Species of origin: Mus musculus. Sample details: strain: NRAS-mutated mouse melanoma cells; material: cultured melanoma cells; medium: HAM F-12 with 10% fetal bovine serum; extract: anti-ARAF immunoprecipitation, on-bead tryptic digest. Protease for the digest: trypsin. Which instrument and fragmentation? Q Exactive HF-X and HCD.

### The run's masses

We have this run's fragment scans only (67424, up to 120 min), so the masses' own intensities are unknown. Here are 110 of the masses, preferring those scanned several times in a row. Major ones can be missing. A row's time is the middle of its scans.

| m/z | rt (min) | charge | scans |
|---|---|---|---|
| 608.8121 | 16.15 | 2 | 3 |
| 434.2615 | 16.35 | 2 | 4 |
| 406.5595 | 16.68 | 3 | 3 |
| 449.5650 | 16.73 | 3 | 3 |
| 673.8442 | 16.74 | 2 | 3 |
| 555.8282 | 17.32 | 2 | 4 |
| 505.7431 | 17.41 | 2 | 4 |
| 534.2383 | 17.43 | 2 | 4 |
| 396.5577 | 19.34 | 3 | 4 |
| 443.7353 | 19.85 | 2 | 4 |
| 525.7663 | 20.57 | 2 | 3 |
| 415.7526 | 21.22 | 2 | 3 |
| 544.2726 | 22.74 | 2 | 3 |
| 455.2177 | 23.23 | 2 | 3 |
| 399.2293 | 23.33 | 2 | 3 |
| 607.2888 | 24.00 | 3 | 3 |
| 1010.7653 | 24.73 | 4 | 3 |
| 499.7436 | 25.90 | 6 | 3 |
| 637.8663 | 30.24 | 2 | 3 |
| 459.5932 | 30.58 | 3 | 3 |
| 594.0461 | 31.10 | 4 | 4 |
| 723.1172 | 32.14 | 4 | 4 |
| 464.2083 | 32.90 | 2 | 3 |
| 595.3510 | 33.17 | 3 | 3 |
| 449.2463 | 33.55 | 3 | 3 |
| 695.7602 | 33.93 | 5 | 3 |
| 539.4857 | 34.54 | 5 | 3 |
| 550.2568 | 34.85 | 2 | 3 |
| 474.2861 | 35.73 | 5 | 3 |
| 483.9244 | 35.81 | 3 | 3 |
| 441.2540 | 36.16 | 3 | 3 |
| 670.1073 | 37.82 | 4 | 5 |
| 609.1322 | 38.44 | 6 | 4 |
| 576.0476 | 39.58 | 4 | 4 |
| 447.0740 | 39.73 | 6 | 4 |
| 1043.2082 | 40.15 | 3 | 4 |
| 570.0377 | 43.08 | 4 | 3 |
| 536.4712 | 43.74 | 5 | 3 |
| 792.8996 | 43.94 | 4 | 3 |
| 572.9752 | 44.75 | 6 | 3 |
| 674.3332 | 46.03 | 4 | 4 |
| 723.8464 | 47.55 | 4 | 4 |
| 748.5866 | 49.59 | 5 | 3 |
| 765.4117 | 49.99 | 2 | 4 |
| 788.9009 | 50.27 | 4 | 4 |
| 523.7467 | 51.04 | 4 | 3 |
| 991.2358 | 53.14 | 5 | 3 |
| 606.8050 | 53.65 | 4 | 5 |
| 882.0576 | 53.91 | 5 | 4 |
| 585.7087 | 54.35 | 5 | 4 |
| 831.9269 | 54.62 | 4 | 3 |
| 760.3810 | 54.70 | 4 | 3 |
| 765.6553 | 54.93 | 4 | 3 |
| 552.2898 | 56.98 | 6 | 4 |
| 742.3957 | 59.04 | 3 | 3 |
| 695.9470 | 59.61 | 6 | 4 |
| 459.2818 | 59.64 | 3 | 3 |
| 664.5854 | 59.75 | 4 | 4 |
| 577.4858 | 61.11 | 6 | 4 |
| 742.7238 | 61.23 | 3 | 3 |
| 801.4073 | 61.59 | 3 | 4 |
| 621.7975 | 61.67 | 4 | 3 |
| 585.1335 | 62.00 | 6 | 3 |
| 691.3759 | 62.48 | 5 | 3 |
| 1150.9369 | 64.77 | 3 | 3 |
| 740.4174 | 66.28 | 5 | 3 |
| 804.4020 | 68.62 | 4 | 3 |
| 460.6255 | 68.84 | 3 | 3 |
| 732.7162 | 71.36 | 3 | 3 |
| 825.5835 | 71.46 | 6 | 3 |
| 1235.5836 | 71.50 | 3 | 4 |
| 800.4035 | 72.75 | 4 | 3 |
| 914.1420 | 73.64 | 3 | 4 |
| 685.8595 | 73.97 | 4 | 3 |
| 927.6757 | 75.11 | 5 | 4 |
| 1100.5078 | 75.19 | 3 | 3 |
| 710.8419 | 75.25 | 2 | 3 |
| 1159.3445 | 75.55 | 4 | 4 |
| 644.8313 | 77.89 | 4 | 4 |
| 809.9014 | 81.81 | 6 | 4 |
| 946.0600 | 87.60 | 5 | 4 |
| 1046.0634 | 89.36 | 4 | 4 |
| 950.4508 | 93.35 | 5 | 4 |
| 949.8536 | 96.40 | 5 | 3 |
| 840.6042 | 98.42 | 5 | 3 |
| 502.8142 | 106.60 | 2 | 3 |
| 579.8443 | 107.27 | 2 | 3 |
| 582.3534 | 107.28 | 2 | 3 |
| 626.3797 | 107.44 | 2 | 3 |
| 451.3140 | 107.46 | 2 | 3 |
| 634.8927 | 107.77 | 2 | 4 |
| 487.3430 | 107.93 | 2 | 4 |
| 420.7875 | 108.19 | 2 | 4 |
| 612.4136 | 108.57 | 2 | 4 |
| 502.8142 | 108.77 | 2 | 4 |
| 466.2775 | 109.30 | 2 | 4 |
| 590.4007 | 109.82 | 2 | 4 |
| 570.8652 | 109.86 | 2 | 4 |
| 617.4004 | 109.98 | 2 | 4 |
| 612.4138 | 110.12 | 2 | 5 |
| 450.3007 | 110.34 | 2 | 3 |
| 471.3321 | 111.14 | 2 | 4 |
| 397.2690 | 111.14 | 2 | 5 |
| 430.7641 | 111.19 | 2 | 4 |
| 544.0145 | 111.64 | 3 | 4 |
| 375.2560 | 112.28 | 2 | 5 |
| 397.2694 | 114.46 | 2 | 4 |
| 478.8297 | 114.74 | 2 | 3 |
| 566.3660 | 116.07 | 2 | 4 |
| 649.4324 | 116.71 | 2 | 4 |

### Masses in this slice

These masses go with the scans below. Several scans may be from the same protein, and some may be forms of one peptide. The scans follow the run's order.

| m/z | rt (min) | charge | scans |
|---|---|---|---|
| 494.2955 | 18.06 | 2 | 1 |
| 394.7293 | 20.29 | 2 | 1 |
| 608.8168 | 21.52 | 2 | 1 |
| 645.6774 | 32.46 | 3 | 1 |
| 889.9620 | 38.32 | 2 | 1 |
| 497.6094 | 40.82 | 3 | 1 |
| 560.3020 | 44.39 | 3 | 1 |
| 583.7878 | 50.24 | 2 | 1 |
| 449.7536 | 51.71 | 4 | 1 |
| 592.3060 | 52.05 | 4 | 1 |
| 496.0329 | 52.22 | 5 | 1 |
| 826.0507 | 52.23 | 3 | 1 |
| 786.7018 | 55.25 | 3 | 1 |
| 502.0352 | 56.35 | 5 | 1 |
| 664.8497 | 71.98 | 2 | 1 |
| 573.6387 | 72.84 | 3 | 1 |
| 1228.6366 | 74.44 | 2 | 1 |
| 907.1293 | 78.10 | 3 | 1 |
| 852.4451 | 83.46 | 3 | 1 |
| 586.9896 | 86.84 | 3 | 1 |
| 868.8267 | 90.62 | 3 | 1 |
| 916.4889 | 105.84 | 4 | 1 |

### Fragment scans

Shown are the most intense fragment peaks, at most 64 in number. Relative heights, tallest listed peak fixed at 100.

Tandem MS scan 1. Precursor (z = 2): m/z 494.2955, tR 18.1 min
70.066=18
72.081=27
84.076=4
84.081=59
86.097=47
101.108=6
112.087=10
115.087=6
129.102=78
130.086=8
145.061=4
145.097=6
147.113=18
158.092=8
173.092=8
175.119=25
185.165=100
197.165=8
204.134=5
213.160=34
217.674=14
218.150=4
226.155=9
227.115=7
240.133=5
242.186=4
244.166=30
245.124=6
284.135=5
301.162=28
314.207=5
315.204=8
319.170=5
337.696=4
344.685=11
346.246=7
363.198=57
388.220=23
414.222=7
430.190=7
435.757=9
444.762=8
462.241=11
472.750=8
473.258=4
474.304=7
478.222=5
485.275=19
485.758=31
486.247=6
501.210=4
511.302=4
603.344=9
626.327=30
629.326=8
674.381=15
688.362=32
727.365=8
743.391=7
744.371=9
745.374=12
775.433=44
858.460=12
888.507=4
Candidate: VLTAEQKAK (prob. 0.99)
Source protein: Uridine-cytidine kinase 1 (Uck1, P52623)
Fragment ions: a2 = 185.165, y1-H2O = 129.102, K-NH3 immonium = 84.081, L/I immonium = 86.097, y7 = 775.433, b2 = 213.160, V immonium = 72.081, y7++ = 388.220, y1 = 147.113, y6 = 674.381, y5 = 603.344, y8-H2O++ = 435.757, y8++ = 444.762, y1-NH3 = 130.086, y3 = 346.246, internal-TAEQ = 430.190, y4 = 474.304, K immonium = 101.108, b3 = 314.207, y2 = 218.150, y6++ = 337.696, y8 = 888.507

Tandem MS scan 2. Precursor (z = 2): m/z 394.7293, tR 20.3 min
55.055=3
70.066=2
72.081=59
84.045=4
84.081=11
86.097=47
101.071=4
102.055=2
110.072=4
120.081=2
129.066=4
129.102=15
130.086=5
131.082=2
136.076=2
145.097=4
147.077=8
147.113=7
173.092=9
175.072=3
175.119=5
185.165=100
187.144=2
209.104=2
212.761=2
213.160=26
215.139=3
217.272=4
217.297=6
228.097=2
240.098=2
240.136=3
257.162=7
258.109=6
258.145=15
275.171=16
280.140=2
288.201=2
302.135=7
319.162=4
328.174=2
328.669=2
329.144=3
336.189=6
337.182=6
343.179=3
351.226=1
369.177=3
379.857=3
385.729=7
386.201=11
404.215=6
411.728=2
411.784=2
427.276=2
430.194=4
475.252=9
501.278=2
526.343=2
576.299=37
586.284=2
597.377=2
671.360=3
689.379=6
Relative to scan 1, this peptide measures about 199.13 Da lighter. The peaks in common include that scan's b2 and y1. Moved by the same mass: that scan's y4 to 275.171 (y2 here), y5 to 404.215 (y3 here), y6 to 475.252 (y4 here), y7 to 576.299 (y5 here), y8 to 689.379 (y6 here).
Candidate: VLTAEQK (prob. 0.99)
Source protein: Uridine-cytidine kinase 1 (Uck1, P52623)
Fragment ions: a2 = 185.165, V immonium = 72.081, L/I immonium = 86.097, y5 = 576.299, b2 = 213.160, y2 = 275.171, y2-NH3 = 258.145, y1-H2O = 129.102, K-NH3 immonium = 84.081, y3-H2O = 386.201, y4 = 475.252, internal-TA = 173.092, internal-TAE = 302.135, y2-H2O = 257.162, y1 = 147.113, internal-EQ = 258.109, y3 = 404.215, y6-H2O++ = 336.189, y6 = 689.379, y1-NH3 = 130.086, Q immonium = 101.071, internal-TAEQ = 430.194, E-H2O immonium = 84.045, internal-TA-CO = 145.097, internal-LT = 215.139, internal-AEQ = 329.144, internal-EQ-H2O = 240.098, E immonium = 102.055, internal-LT-CO = 187.144, y5-NH3++ = 280.140

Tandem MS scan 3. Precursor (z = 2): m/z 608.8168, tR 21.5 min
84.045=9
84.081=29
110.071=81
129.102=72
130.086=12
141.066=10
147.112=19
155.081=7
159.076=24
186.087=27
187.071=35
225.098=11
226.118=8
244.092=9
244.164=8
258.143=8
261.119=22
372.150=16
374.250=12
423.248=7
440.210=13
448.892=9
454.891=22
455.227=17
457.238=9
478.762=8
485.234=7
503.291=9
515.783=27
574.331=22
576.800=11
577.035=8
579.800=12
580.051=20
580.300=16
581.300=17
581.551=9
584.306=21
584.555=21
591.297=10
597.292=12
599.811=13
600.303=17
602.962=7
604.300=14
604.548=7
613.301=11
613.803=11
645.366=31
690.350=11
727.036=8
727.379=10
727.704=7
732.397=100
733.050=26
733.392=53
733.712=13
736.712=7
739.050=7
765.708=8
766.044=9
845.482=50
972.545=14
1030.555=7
Candidate: GEGQLSAAERAK (prob. 0.99)
Source protein: Elongation factor 2 (Eef2, P58252)
Fragment ions: y7 = 732.397, y1-H2O = 129.102, y8 = 845.482, b2 = 187.071, y6 = 645.366, K-NH3 immonium = 84.081, y10++ = 515.783, a2 = 159.076, y5 = 574.331, y1 = 147.112, parent-NH3++ = 600.303, y11++ = 580.300, b4 = 372.150, parent-H2O++ = 599.811, y1-NH3 = 130.086, y3 = 374.250, a5 = 457.238, b3 = 244.092, E-H2O immonium = 84.045, y4 = 503.291, y9-NH3++ = 478.762, y10 = 1030.555, b5 = 485.234, y8++ = 423.248

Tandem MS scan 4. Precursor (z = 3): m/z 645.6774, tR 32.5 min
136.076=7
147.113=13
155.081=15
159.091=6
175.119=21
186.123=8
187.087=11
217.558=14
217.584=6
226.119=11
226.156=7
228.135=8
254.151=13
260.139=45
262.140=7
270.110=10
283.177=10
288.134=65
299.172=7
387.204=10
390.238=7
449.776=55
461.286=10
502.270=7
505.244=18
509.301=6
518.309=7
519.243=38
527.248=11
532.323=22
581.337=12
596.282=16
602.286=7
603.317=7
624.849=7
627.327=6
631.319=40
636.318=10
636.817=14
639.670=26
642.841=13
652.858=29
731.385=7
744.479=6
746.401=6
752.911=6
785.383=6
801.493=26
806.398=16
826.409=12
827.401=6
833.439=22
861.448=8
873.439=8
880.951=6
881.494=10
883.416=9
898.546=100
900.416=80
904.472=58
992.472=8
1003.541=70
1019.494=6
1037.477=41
Candidate: RTFPEPGDHPGVLATGKR (prob. 0.99)
Source protein: Uridine-cytidine kinase 1 (Uck1, P52623)
Fragment ions: y9 = 898.546, b8 = 900.416, y9++ = 449.776, b9 = 1037.477, b5 = 631.319, b9++ = 519.243, y13++ = 652.858, parent-H2O+++ = 639.670, y8 = 801.493, y5 = 532.323, y1 = 175.119, b11++ = 596.282, internal-PG = 155.081, b12-H2O++ = 636.817, internal-PGV = 254.151, y4 = 461.286, internal-PGD = 270.110, internal-GK = 186.123, b4 = 502.270, y10++ = 518.309, y10-H2O++ = 509.301, b7 = 785.383, b17++ = 880.951, y7 = 744.479

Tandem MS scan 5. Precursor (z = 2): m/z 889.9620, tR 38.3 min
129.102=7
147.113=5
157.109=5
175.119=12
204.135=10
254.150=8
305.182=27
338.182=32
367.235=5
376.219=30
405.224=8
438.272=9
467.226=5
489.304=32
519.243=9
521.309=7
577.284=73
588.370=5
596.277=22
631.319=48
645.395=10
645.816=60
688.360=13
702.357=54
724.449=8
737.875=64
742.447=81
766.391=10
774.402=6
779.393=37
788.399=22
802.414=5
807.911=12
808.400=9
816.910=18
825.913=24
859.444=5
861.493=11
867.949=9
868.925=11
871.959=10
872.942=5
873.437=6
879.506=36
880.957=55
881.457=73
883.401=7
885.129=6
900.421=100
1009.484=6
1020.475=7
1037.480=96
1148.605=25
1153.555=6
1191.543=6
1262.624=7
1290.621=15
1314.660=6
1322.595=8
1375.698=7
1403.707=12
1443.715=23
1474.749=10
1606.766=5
Relative to scan 4, this peptide measures about 156.10 Da lighter. Shared peaks include scan 4's b5, b8, b9, b9++ and b11++. Moved by the same mass: scan 4's y4 to 305.182 (y3 here), y5 to 376.219 (y4 here), y7 to 588.370 (y6 here), y8 to 645.395 (y7 here), y9 to 742.447 (y8 here).
Candidate: RTFPEPGDHPGVLATGK (prob. 0.99)
Source protein: Uridine-cytidine kinase 1 (Uck1, P52623)
Fragment ions: b8 = 900.421, b9 = 1037.480, y8 = 742.447, parent-NH3++ = 881.457, b14++ = 737.875, b12++ = 645.816, parent-H2O++ = 880.957, b13++ = 702.357, b5 = 631.319, b15-H2O++ = 779.393, y9 = 879.506, y5 = 489.304, y4 = 376.219, y3 = 305.182, y12 = 1148.605, b15++ = 788.399, b11++ = 596.277, b16++ = 816.910, b12 = 1290.621, b16-H2O++ = 807.911, b13 = 1403.707, y9-H2O = 861.493, y2 = 204.135, y7 = 645.395, b14 = 1474.749, b16-NH3++ = 808.400, internal-PGVLA = 438.272, b9++ = 519.243, b3 = 405.224, internal-PGV = 254.150, a12 = 1262.624, y1-H2O = 129.102, b8-NH3 = 883.401, a9 = 1009.484, b11 = 1191.543, internal-PGVL = 367.235, y1 = 147.113, y6 = 588.370

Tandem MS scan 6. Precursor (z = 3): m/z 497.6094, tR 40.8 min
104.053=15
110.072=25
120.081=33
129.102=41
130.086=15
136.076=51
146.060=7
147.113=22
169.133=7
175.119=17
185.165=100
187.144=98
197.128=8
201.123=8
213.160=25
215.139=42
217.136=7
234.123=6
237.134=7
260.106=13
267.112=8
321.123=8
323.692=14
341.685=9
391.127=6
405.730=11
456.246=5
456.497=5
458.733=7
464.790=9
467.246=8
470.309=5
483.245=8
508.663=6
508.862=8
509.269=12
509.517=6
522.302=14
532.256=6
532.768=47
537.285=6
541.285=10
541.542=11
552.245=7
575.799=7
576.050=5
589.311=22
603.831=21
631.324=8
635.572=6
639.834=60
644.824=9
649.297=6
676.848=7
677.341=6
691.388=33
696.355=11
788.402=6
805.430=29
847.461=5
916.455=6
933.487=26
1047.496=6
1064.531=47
Candidate: VITIMQNPRQYK (prob. 0.99)
Source protein: Small ribosomal subunit protein uS13 (Rps18, P62270)
Fragment ions: a2 = 185.165, internal-IT-CO = 187.144, y10++ = 639.834, Y immonium = 136.076, y8++ = 532.768, y8 = 1064.531, internal-IT = 215.139, y1-H2O = 129.102, y5 = 691.388, y6 = 805.430, y7 = 933.487, b2 = 213.160, y1 = 147.113, y9++ = 589.311, y1-NH3 = 130.086, M immonium = 104.053, internal-MQ = 260.106, y10-NH3++ = 631.324, internal-IT-H2O = 197.128, y7++ = 467.246, y7-NH3++ = 458.733, y6-NH3 = 788.402, y7-NH3 = 916.455, y8-NH3 = 1047.496

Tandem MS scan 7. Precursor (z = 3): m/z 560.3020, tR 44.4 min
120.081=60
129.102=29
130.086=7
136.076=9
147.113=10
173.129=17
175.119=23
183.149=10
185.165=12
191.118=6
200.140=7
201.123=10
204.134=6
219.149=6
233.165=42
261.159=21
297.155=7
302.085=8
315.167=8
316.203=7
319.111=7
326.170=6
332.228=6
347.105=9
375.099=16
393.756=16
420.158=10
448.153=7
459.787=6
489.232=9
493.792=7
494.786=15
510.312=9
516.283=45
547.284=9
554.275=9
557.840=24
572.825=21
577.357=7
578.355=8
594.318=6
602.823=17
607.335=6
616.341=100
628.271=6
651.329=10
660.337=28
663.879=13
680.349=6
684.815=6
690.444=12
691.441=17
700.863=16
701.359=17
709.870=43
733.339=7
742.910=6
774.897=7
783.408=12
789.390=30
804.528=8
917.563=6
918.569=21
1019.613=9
Candidate: LFVDTDSDVRLSRR (prob. 0.99)
Source protein: Uridine-cytidine kinase 1 (Uck1, P52623)
Fragment ions: F immonium = 120.081, y12++ = 709.870, a2 = 233.165, y11++ = 660.337, y1 = 175.119, b2 = 261.159, y10++ = 602.823, y12-NH3++ = 701.359, y12-H2O++ = 700.863, y6++ = 393.756, y8++ = 494.786, y13++ = 783.408, y11-H2O++ = 651.329, y13-NH3++ = 774.897

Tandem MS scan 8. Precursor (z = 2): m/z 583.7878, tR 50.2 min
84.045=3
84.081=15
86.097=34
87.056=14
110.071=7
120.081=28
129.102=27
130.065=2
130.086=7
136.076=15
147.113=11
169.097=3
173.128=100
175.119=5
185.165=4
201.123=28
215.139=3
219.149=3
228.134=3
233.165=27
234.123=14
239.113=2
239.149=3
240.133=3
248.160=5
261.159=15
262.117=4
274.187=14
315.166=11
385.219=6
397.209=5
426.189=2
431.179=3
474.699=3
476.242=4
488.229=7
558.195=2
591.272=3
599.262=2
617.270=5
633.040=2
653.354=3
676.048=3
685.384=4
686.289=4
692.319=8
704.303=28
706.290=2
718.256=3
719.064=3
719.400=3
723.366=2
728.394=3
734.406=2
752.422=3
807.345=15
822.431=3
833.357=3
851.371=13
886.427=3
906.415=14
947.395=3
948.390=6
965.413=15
Candidate: LFVDTDSDVR (prob. 0.99)
Source protein: Uridine-cytidine kinase 1 (Uck1, P52623)
Fragment ions: L/I immonium = 86.097, F immonium = 120.081, a2 = 233.165, b2 = 261.159, y7 = 807.345, y2 = 274.187, y8 = 906.415, y6 = 692.319, y1 = 175.119, y4 = 476.242, y5 = 591.272, internal-VDTD = 431.179

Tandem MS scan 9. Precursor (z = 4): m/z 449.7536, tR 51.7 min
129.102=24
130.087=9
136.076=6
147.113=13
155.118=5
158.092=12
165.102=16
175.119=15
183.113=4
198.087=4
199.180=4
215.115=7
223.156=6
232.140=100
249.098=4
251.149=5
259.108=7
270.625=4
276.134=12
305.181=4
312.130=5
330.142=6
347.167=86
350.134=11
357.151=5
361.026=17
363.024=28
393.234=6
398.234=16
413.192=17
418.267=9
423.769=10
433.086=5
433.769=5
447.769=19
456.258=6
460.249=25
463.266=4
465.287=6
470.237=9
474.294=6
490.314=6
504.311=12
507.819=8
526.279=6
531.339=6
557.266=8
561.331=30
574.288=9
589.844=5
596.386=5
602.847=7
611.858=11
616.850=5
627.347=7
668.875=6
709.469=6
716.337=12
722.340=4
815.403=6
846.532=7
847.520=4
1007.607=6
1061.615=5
Candidate: FQHILRVLNTNIDGR (prob. 0.99)
Source protein: Small ribosomal subunit protein uS13 (Rps18, P62270)
Fragment ions: y2 = 232.140, y3 = 347.167, b9++ = 561.331, y4 = 460.249, b7++ = 447.769, b3 = 413.192, b6++ = 398.234, y1 = 175.119, b2 = 276.134, y1-NH3 = 158.092, b8++ = 504.311, b10++ = 611.858, y5 = 574.288, y5-NH3 = 557.266, b2-NH3 = 259.108, y2-NH3 = 215.115, y11-NH3++ = 627.347, b10-H2O++ = 602.847, internal-HI-CO = 223.156, b11++ = 668.875, b4 = 526.279, b8 = 1007.607, y3-NH3 = 330.142, internal-HI = 251.149

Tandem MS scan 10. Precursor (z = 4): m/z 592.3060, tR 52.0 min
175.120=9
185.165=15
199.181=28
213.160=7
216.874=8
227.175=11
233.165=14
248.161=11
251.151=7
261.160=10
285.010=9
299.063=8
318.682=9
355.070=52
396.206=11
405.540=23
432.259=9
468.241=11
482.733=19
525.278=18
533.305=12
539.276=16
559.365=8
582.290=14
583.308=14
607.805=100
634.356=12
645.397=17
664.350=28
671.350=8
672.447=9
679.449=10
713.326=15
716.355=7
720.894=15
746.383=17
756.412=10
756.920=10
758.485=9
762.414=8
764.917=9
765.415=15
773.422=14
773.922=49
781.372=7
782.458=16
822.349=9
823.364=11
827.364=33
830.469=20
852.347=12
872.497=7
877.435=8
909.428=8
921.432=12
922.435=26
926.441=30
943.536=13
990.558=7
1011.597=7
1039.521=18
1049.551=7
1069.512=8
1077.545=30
Candidate: AADRIHQDGIHILVNMNGYTK (prob. 0.99)
Source protein: UDP-N-acetylglucosamine--peptide N-acetylglucosaminyltransferase 110 kDa subunit (Ogt, Q8CGY8)
Fragment ions: b11++ = 607.805, y7 = 827.364, b10 = 1077.545, y8 = 926.441, b6 = 664.350, b11+++ = 405.540, b9++ = 482.733, y9 = 1039.521, b10++ = 539.276, y6 = 713.326, b13++ = 720.894, y5 = 582.290, y2 = 248.161, y4 = 468.241, a10 = 1049.551
Further peaks fit a co-eluting peptide: IINSRVLVDQTTGLSR, 3+, precursor 591.34. Ions: y1 = 175.120, b2 = 227.175, y4 = 432.259, y5 = 533.305, y6 = 634.356, y7 = 762.414, y8 = 877.435

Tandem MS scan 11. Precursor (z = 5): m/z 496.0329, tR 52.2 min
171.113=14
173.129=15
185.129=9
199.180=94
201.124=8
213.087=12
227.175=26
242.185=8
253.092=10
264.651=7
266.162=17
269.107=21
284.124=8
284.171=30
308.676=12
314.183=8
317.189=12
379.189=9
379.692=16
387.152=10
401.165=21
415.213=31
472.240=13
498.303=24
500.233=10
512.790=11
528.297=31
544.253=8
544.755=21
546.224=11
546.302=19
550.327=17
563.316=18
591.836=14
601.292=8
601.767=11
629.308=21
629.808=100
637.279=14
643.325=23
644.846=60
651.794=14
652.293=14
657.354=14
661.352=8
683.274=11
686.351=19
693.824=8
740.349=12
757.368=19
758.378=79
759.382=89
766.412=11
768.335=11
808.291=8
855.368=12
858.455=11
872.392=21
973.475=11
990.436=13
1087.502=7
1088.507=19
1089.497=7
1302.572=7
Candidate: ALKGQYNFDHPDAFDNDLMHK (prob. 0.99)
Source protein: Uridine-cytidine kinase 1 (Uck1, P52623)
Fragment ions: b7-NH3 = 758.378, y4 = 528.297, y3 = 415.213, y2 = 284.171, b5 = 498.303, y5 = 643.325, y7 = 872.392, y6 = 757.368, y2-H2O = 266.162, b7-NH3++ = 379.692, y11++ 13C = 652.293, y11++ = 651.794, y6-NH3 = 740.349, y7-NH3 = 855.368, internal-PDAFD = 546.224, b2 = 185.129, y6++ = 379.189, b12++ = 693.824, internal-PDA = 284.124, internal-KGQ = 314.183, y4++ = 264.651, y11 = 1302.572

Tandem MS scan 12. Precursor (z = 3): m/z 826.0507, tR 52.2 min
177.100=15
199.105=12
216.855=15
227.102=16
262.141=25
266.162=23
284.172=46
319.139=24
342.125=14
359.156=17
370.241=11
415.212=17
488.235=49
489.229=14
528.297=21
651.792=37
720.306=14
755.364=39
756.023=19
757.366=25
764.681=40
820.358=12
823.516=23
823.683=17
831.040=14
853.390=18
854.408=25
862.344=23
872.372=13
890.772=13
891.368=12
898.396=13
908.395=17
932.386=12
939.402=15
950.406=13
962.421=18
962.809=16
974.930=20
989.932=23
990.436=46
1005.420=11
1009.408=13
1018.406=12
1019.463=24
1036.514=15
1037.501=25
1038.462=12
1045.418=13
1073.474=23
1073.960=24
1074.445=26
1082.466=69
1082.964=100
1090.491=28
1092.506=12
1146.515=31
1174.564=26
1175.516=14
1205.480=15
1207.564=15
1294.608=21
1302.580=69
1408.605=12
Same neutral mass as scan 11, in a different charge state and at about the same time. Shared peaks include scan 11's y2, y3, y4, y6, y11 and y11++.
Candidate: ALKGQYNFDHPDAFDNDLMHK (prob. 0.99)
Source protein: Uridine-cytidine kinase 1 (Uck1, P52623)
Fragment ions: y18++ 13C = 1082.964, y11 = 1302.580, y18++ = 1082.466, y16++ 13C = 990.436, y2 = 284.172, y19+++ = 764.681, y11++ = 651.792, y19++ = 1146.515, y9 = 1090.491, b10 = 1174.564, y6 = 757.366, b9 = 1037.501, y18-NH3++ = 1073.960, y8 = 1019.463, y16++ = 989.932, y2-H2O = 266.162, y9-NH3 = 1073.474, y4 = 528.297, b17++ = 974.930, y15++ = 908.395, y3 = 415.212, b4 = 370.241

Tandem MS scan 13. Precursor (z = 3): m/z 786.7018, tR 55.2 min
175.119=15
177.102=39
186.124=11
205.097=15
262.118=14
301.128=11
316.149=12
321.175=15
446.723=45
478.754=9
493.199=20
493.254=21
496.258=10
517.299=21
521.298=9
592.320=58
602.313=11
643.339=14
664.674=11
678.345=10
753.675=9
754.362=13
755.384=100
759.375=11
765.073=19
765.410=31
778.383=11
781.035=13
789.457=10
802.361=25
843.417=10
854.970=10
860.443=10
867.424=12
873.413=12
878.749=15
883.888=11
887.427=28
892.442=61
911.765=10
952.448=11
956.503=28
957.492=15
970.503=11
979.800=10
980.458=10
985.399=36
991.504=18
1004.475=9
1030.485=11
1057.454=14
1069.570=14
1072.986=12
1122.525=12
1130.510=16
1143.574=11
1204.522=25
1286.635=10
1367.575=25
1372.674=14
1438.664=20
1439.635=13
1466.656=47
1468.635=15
Candidate: VNDQEGREEFYVHYVGFNR (prob. 0.99)
Source protein: Histone acetyltransferase KAT8 (Kat8, Q9D1P2)
Fragment ions: y6 = 755.384, y7 = 892.442, y5 = 592.320, b12 = 1466.656, y7++ = 446.723, internal-GF-CO = 177.102, b11 = 1367.575, b13++ = 802.361, b10 = 1204.522, y4 = 493.254, a12 = 1438.664, y8 = 991.504, y1 = 175.119, internal-GF = 205.097, internal-FN = 262.118, b9 = 1057.454, parent-NH3+++ = 781.035, y17++ = 1072.986, internal-HY = 301.128, a2 = 186.124, b14++ = 883.888, y8++ = 496.258, y18+++ = 753.675

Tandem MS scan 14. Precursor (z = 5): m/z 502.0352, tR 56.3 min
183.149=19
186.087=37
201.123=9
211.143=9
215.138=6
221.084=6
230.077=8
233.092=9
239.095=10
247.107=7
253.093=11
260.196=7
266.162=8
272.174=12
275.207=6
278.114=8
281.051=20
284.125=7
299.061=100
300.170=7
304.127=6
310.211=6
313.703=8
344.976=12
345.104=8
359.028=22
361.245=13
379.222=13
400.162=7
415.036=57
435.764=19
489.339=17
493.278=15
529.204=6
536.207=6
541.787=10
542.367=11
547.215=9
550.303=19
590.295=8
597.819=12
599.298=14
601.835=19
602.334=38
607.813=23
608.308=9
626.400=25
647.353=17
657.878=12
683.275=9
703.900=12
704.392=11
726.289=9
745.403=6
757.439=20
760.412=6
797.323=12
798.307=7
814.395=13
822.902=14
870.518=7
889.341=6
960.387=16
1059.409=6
Candidate: GQYNFDHPDAFDNDLMHKTLK (prob. 0.99)
Source protein: Uridine-cytidine kinase 1 (Uck1, P52623)
Fragment ions: b2 = 186.087, y5 = 626.400, y10++ = 607.813, y6 = 757.439, y9++ = 550.303, y7++ = 435.764, y4 = 489.339, y8++ = 493.278, y10-NH3++ = 599.298, y14++ = 822.902, y3 = 361.245, y6++ = 379.222, y14-NH3++ = 814.395, y9-NH3++ = 541.787, y5++ = 313.703, internal-DND = 345.104, y2 = 260.196, y7 = 870.518, internal-PDA = 284.125, internal-FDH = 400.162, b9-NH3++ = 529.204

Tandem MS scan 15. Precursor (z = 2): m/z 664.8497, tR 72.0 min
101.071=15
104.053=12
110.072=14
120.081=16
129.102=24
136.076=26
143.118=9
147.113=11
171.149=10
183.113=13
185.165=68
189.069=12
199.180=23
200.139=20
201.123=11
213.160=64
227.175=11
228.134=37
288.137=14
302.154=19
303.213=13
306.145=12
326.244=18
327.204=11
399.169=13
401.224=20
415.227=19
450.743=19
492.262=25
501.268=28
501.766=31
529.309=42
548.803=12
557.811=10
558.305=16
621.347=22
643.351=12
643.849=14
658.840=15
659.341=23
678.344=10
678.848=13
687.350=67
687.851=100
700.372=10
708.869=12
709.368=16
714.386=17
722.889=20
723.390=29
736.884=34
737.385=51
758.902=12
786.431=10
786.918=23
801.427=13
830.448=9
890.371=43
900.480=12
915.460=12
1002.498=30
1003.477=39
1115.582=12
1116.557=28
Candidate: LVILSQDCFYK (prob. 0.90)
Source protein: Uridine-cytidine kinase 1 (Uck1, P52623)
Fragment ions: a2 = 185.165, b2 = 213.160, y7 = 890.371, b9-NH3 = 1002.498, Y immonium = 136.076, y1-H2O = 129.102, b3 = 326.244, F immonium = 120.081, Q immonium = 101.071, y1 = 147.113
Further peaks fit a co-eluting peptide: IRHVDAHATLSDGVVVQVMGLLSNSGQPERK, 5+, precursor 663.56. Ions: y2 = 303.213, y4 = 529.309, b5 = 621.347, y6 = 714.386, y7 = 801.427, b8 = 900.480, y8 = 915.460, y10 = 1115.582

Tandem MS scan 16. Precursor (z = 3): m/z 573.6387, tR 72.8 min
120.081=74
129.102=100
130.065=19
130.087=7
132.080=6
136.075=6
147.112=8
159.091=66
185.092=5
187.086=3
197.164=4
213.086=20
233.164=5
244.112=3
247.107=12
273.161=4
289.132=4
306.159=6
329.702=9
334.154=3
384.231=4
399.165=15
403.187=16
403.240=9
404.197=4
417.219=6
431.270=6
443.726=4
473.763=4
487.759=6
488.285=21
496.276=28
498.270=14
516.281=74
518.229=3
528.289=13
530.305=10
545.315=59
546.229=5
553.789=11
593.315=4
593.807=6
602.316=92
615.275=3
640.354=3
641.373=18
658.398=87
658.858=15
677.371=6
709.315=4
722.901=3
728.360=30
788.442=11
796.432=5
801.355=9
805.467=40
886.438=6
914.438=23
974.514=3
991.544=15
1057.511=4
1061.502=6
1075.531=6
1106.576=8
Candidate: [-17.0265]-QYKIPDWFLNRQK (prob. 0.99)
Source protein: Small ribosomal subunit protein uS13 (Rps18, P62270)
Fragment ions: y1-H2O = 129.102, y9++ = 602.316, y5 = 658.398, b4 = 516.281, F immonium = 120.081, W immonium = 159.091, y4 = 545.315, y6 = 805.467, b6 = 728.360, y7++ = 496.276, b7 = 914.438, a4 = 488.285, internal-PD = 213.086, y5-NH3 = 641.373, internal-PDW = 399.165, y7 = 991.544, y10++ = 658.858, b4-H2O = 498.270, y4-NH3 = 528.289, a2 = 247.107, y8++ = 553.789, y6-NH3 = 788.442, y6++ = 403.240, y5++ = 329.702, y8 = 1106.576, y1 = 147.112, y1-NH3 = 130.087, a7 = 886.438, y9-NH3++ = 593.807, internal-WF-CO = 306.159, b8 = 1061.502, Y immonium = 136.075, y3 = 431.270, y7-NH3++ = 487.759, internal-PD-CO = 185.092, internal-LNR = 384.231, y4++ = 273.161, y9-H2O++ = 593.315, y7-NH3 = 974.514, y11++ = 722.901, internal-WF = 334.154

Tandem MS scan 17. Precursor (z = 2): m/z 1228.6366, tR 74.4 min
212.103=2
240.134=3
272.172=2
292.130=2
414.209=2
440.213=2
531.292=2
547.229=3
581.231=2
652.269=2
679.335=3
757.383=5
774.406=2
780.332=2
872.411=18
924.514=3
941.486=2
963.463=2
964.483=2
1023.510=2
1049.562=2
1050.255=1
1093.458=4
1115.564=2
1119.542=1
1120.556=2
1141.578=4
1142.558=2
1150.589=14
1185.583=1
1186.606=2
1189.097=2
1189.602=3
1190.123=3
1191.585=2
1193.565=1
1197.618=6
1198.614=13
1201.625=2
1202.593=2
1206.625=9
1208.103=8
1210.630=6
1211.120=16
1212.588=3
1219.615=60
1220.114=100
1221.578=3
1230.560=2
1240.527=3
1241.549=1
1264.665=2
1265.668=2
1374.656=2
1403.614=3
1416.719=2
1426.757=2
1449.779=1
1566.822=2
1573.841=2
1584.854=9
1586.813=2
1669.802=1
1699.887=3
Candidate: RAGELTEDEVERVITIMQNPR (prob. 0.90)
Source protein: Small ribosomal subunit protein uS13 (Rps18, P62270)
Fragment ions: parent-NH3++ = 1220.114, parent-H2O++ = 1219.615, b8 = 872.411, y20++ = 1150.589, y13 = 1584.854, b7 = 757.383, b20++ = 1141.578, y14 = 1699.887, y2 = 272.172, b4 = 414.209, internal-NP = 212.103

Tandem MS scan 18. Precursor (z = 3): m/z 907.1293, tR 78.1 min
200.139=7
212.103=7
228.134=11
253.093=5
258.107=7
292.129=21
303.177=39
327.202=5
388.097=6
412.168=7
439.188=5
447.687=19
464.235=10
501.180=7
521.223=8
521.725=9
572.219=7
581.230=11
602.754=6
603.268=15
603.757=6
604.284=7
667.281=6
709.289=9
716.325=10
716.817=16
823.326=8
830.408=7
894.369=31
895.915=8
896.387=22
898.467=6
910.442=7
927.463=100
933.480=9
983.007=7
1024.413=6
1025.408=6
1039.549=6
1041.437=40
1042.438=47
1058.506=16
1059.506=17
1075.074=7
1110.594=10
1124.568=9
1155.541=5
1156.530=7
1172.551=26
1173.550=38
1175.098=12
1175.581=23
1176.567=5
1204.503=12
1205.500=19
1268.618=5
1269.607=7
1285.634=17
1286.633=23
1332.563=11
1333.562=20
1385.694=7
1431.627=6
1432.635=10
Candidate: AGELTEDEVERVITIMQNPRQYK (prob. 0.60)
Source protein: Small ribosomal subunit protein uS13 (Rps18, P62270), if the peptide is right
Fragment ions: y19++ = 1175.098, y7 = 933.480, y18++ = 1124.568, b3 = 258.107

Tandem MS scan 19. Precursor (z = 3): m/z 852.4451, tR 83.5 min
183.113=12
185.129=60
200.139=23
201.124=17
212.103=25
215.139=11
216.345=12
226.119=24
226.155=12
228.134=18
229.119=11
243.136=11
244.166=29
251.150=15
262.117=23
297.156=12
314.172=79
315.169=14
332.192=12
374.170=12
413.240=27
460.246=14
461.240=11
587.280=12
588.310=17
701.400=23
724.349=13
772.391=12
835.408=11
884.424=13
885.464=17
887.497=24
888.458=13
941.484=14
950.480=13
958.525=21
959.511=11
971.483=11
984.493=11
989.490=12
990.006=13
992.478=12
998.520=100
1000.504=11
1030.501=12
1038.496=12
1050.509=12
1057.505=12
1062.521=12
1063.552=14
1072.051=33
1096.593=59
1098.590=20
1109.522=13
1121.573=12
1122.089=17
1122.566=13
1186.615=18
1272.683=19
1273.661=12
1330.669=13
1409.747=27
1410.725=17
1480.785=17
Candidate: ALEVFPEFAAAHSNLASVLQQQGK (prob. 0.99)
Source protein: UDP-N-acetylglucosamine--peptide N-acetylglucosaminyltransferase 110 kDa subunit (Ogt, Q8CGY8)
Fragment ions: y19++ = 998.520, b3 = 314.172, b2 = 185.129, y20++ = 1072.051, b4 = 413.240, y13 = 1409.747, y8 = 887.497, y6 = 701.400, internal-NL-CO = 200.139, y9 = 958.525, y12 = 1272.683, internal-NL = 228.134, y5 = 588.310, y14 = 1480.785, internal-EV-CO = 201.124, y17++ = 885.464, y18-NH3++ = 941.484, y3-NH3 = 315.169, y20-NH3++ = 1063.552, y4 = 460.246, y19-NH3++ = 990.006, y3 = 332.192, internal-PEFAAA = 587.280, y21++ = 1121.573, internal-FPE = 374.170, internal-EV = 229.119

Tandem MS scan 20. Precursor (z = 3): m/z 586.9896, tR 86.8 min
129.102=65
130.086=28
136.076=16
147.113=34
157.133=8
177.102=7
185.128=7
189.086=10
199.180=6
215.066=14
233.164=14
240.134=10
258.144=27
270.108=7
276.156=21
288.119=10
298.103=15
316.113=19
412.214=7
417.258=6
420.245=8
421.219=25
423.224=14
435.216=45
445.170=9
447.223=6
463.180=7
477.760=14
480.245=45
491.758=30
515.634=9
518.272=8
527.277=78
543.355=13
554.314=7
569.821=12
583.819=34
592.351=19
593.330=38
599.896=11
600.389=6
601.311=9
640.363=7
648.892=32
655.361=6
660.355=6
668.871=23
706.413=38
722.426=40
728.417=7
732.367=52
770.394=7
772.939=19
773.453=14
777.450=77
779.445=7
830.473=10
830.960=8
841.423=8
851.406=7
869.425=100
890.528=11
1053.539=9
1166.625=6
Candidate: [+42.0106]-GDTFIRHIALLGFEK (prob. 0.99)
Source protein: Neutrophil cytosol factor 1 (Ncf1, Q09014)
Fragment ions: b7 = 869.425, b9++ = 527.277, y7 = 777.450, y1-H2O = 129.102, b6 = 732.367, y4 = 480.245, b7++ = 435.216, y12++ = 722.426, y6 = 706.413, y5 = 593.330, y1 = 147.113, b10++ = 583.819, y11++ = 648.892, b8++ = 491.758, y1-NH3 = 130.086, y2-H2O = 258.144, b12++ = 668.871, y2 = 276.156, y10++ = 592.351, b3 = 316.113, b3-H2O = 298.103, b2 = 215.066, y3 = 423.224, y8 = 890.528, a3 = 288.119, b9 = 1053.539, y13+++ = 515.634, b4-H2O = 445.170, internal-IA-CO = 157.133, b9-H2O++ = 518.272, internal-IA = 185.128, b11++ = 640.363, b4 = 463.180, internal-LGFE = 447.223, b10 = 1166.625, b12-NH3++ = 660.355, internal-FIR = 417.258

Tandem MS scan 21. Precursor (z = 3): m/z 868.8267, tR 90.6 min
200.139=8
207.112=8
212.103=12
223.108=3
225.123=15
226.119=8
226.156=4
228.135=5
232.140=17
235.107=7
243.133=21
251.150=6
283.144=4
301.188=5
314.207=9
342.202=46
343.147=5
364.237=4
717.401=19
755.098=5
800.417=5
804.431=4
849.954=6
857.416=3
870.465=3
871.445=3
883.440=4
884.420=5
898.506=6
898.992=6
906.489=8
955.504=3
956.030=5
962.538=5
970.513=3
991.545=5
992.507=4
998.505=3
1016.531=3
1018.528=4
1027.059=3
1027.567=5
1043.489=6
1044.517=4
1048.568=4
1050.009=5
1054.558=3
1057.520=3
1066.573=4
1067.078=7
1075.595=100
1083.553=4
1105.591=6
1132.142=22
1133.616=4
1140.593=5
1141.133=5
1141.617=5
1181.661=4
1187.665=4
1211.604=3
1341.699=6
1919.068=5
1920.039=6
Candidate: [+42.0106]-SLVIPEKFQHILRVLNTNIDGR (prob. 0.90)
Source protein: Small ribosomal subunit protein uS13 (Rps18, P62270)
Fragment ions: y18++ = 1075.595, b3 = 342.202, y19++ = 1132.142, b2 = 243.133, y2 = 232.140, b2-H2O = 225.123, a3 = 314.207, internal-LN-CO = 200.139, y18-NH3++ = 1067.078, internal-HI = 251.150, y15++ = 898.506, y16++ = 962.538, y10-NH3 = 1140.593, y17++ 13C = 1027.567, internal-LN = 228.135, y20++ = 1181.661, b9-H2O = 1066.573, y17++ = 1027.059

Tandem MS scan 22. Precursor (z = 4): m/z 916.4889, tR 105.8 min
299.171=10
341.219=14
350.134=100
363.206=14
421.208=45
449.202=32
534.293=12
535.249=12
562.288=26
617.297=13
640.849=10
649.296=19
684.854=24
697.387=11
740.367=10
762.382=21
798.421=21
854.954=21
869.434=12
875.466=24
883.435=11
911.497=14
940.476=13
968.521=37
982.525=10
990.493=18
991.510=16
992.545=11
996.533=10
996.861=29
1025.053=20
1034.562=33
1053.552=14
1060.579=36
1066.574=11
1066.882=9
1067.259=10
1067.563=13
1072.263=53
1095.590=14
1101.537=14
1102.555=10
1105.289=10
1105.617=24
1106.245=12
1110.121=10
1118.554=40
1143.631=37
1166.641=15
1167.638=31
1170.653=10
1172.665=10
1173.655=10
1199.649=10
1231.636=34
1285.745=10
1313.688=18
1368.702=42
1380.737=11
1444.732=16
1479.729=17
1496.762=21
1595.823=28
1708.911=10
Candidate: YADVIIPRGVDNMVAINLIVQHIQDILNGDLCK (prob. 0.99)
Source protein: Uridine-cytidine kinase 1 (Uck1, P52623)
Fragment ions: b3 = 350.134, y29+++ = 1072.263, a4 = 421.208, y12 = 1368.702, y10 = 1118.554, y31+++ = 1143.631, y17++ = 968.521, y19++ = 1060.579, y11 = 1231.636, b19++ = 1034.562, b4 = 449.202, y27+++ = 996.861, y14 = 1595.823, b5 = 562.288, y30+++ 13C = 1105.617, y8 = 875.466, y12++ = 684.854, y14++ = 798.421, y7 = 762.382, y15++ = 854.954, y13 = 1496.762, y18++ = 1025.053, y6 = 649.296, b12 = 1313.688, y9 = 990.493, y13-NH3 = 1479.729, b13 = 1444.732, y21-H2O++ = 1166.641, y10-NH3 = 1101.537, internal-INL = 341.219, y3 = 363.206, y16++ = 911.497, y5 = 535.249, b10-NH3++ = 534.293, y30+++ = 1105.289, b11 = 1199.649, internal-AIN = 299.171, y15 = 1708.911, y13-NH3++ = 740.367, y20++ = 1110.121

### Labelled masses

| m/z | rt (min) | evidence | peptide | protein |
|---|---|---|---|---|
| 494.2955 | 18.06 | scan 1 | VLTAEQKAK | Uck1 |
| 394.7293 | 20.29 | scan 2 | VLTAEQK | Uck1 |
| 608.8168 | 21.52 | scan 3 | GEGQLSAAERAK | Eef2 |
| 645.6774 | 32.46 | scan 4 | RTFPEPGDHPGVLATGKR | Uck1 |
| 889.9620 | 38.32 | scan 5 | RTFPEPGDHPGVLATGK | Uck1 |
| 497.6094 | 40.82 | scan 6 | VITIMQNPRQYK | Rps18 |
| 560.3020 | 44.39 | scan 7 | LFVDTDSDVRLSRR | Uck1 |
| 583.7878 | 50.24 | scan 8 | LFVDTDSDVR | Uck1 |
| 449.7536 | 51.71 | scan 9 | FQHILRVLNTNIDGR | Rps18 |
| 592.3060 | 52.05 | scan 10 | AADRIHQDGIHILVNMNGYTK | Ogt |
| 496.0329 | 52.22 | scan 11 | ALKGQYNFDHPDAFDNDLMHK | Uck1 |
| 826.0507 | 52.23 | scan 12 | ALKGQYNFDHPDAFDNDLMHK | Uck1 |
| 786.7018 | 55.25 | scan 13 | VNDQEGREEFYVHYVGFNR | Kat8 |
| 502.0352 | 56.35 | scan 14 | GQYNFDHPDAFDNDLMHKTLK | Uck1 |
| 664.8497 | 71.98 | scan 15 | LVILSQDCFYK | Uck1 |
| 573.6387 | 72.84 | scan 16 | [-17.0265]-QYKIPDWFLNRQK | Rps18 |
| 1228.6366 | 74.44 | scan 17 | RAGELTEDEVERVITIMQNPR | Rps18 |
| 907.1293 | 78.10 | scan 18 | AGELTEDEVERVITIMQNPRQYK (uncertain) | Rps18, if the peptide is right |
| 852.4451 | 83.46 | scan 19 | ALEVFPEFAAAHSNLASVLQQQGK | Ogt |
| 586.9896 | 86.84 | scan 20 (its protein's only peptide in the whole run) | [+42.0106]-GDTFIRHIALLGFEK | Ncf1 (rests on one peptide) |
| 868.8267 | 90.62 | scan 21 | [+42.0106]-SLVIPEKFQHILRVLNTNIDGR | Rps18 |
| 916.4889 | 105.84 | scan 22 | YADVIIPRGVDNMVAINLIVQHIQDILNGDLCK | Uck1 |

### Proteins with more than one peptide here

- Scans 1, 2, 4, 5, 7, 8, 11, 12, 14, 15 and 22: 10 peptides of Uridine-cytidine kinase 1 (Uck1, P52623). These scans cover residues 59-102, 156-169, 205-237 and 250-267 of its 277 residues.
- Scans 6, 9, 16, 17 and 21: 5 peptides of Small ribosomal subunit protein uS13 (Rps18, P62270). These scans cover residues 2-23 and 55-88 of its 152 residues. Scan 18 may belong here too.
- Scans 10 and 19: 2 peptides of UDP-N-acetylglucosamine--peptide N-acetylglucosaminyltransferase 110 kDa subunit (Ogt, Q8CGY8). These scans cover residues 353-376 and 624-644 of its 1046 residues.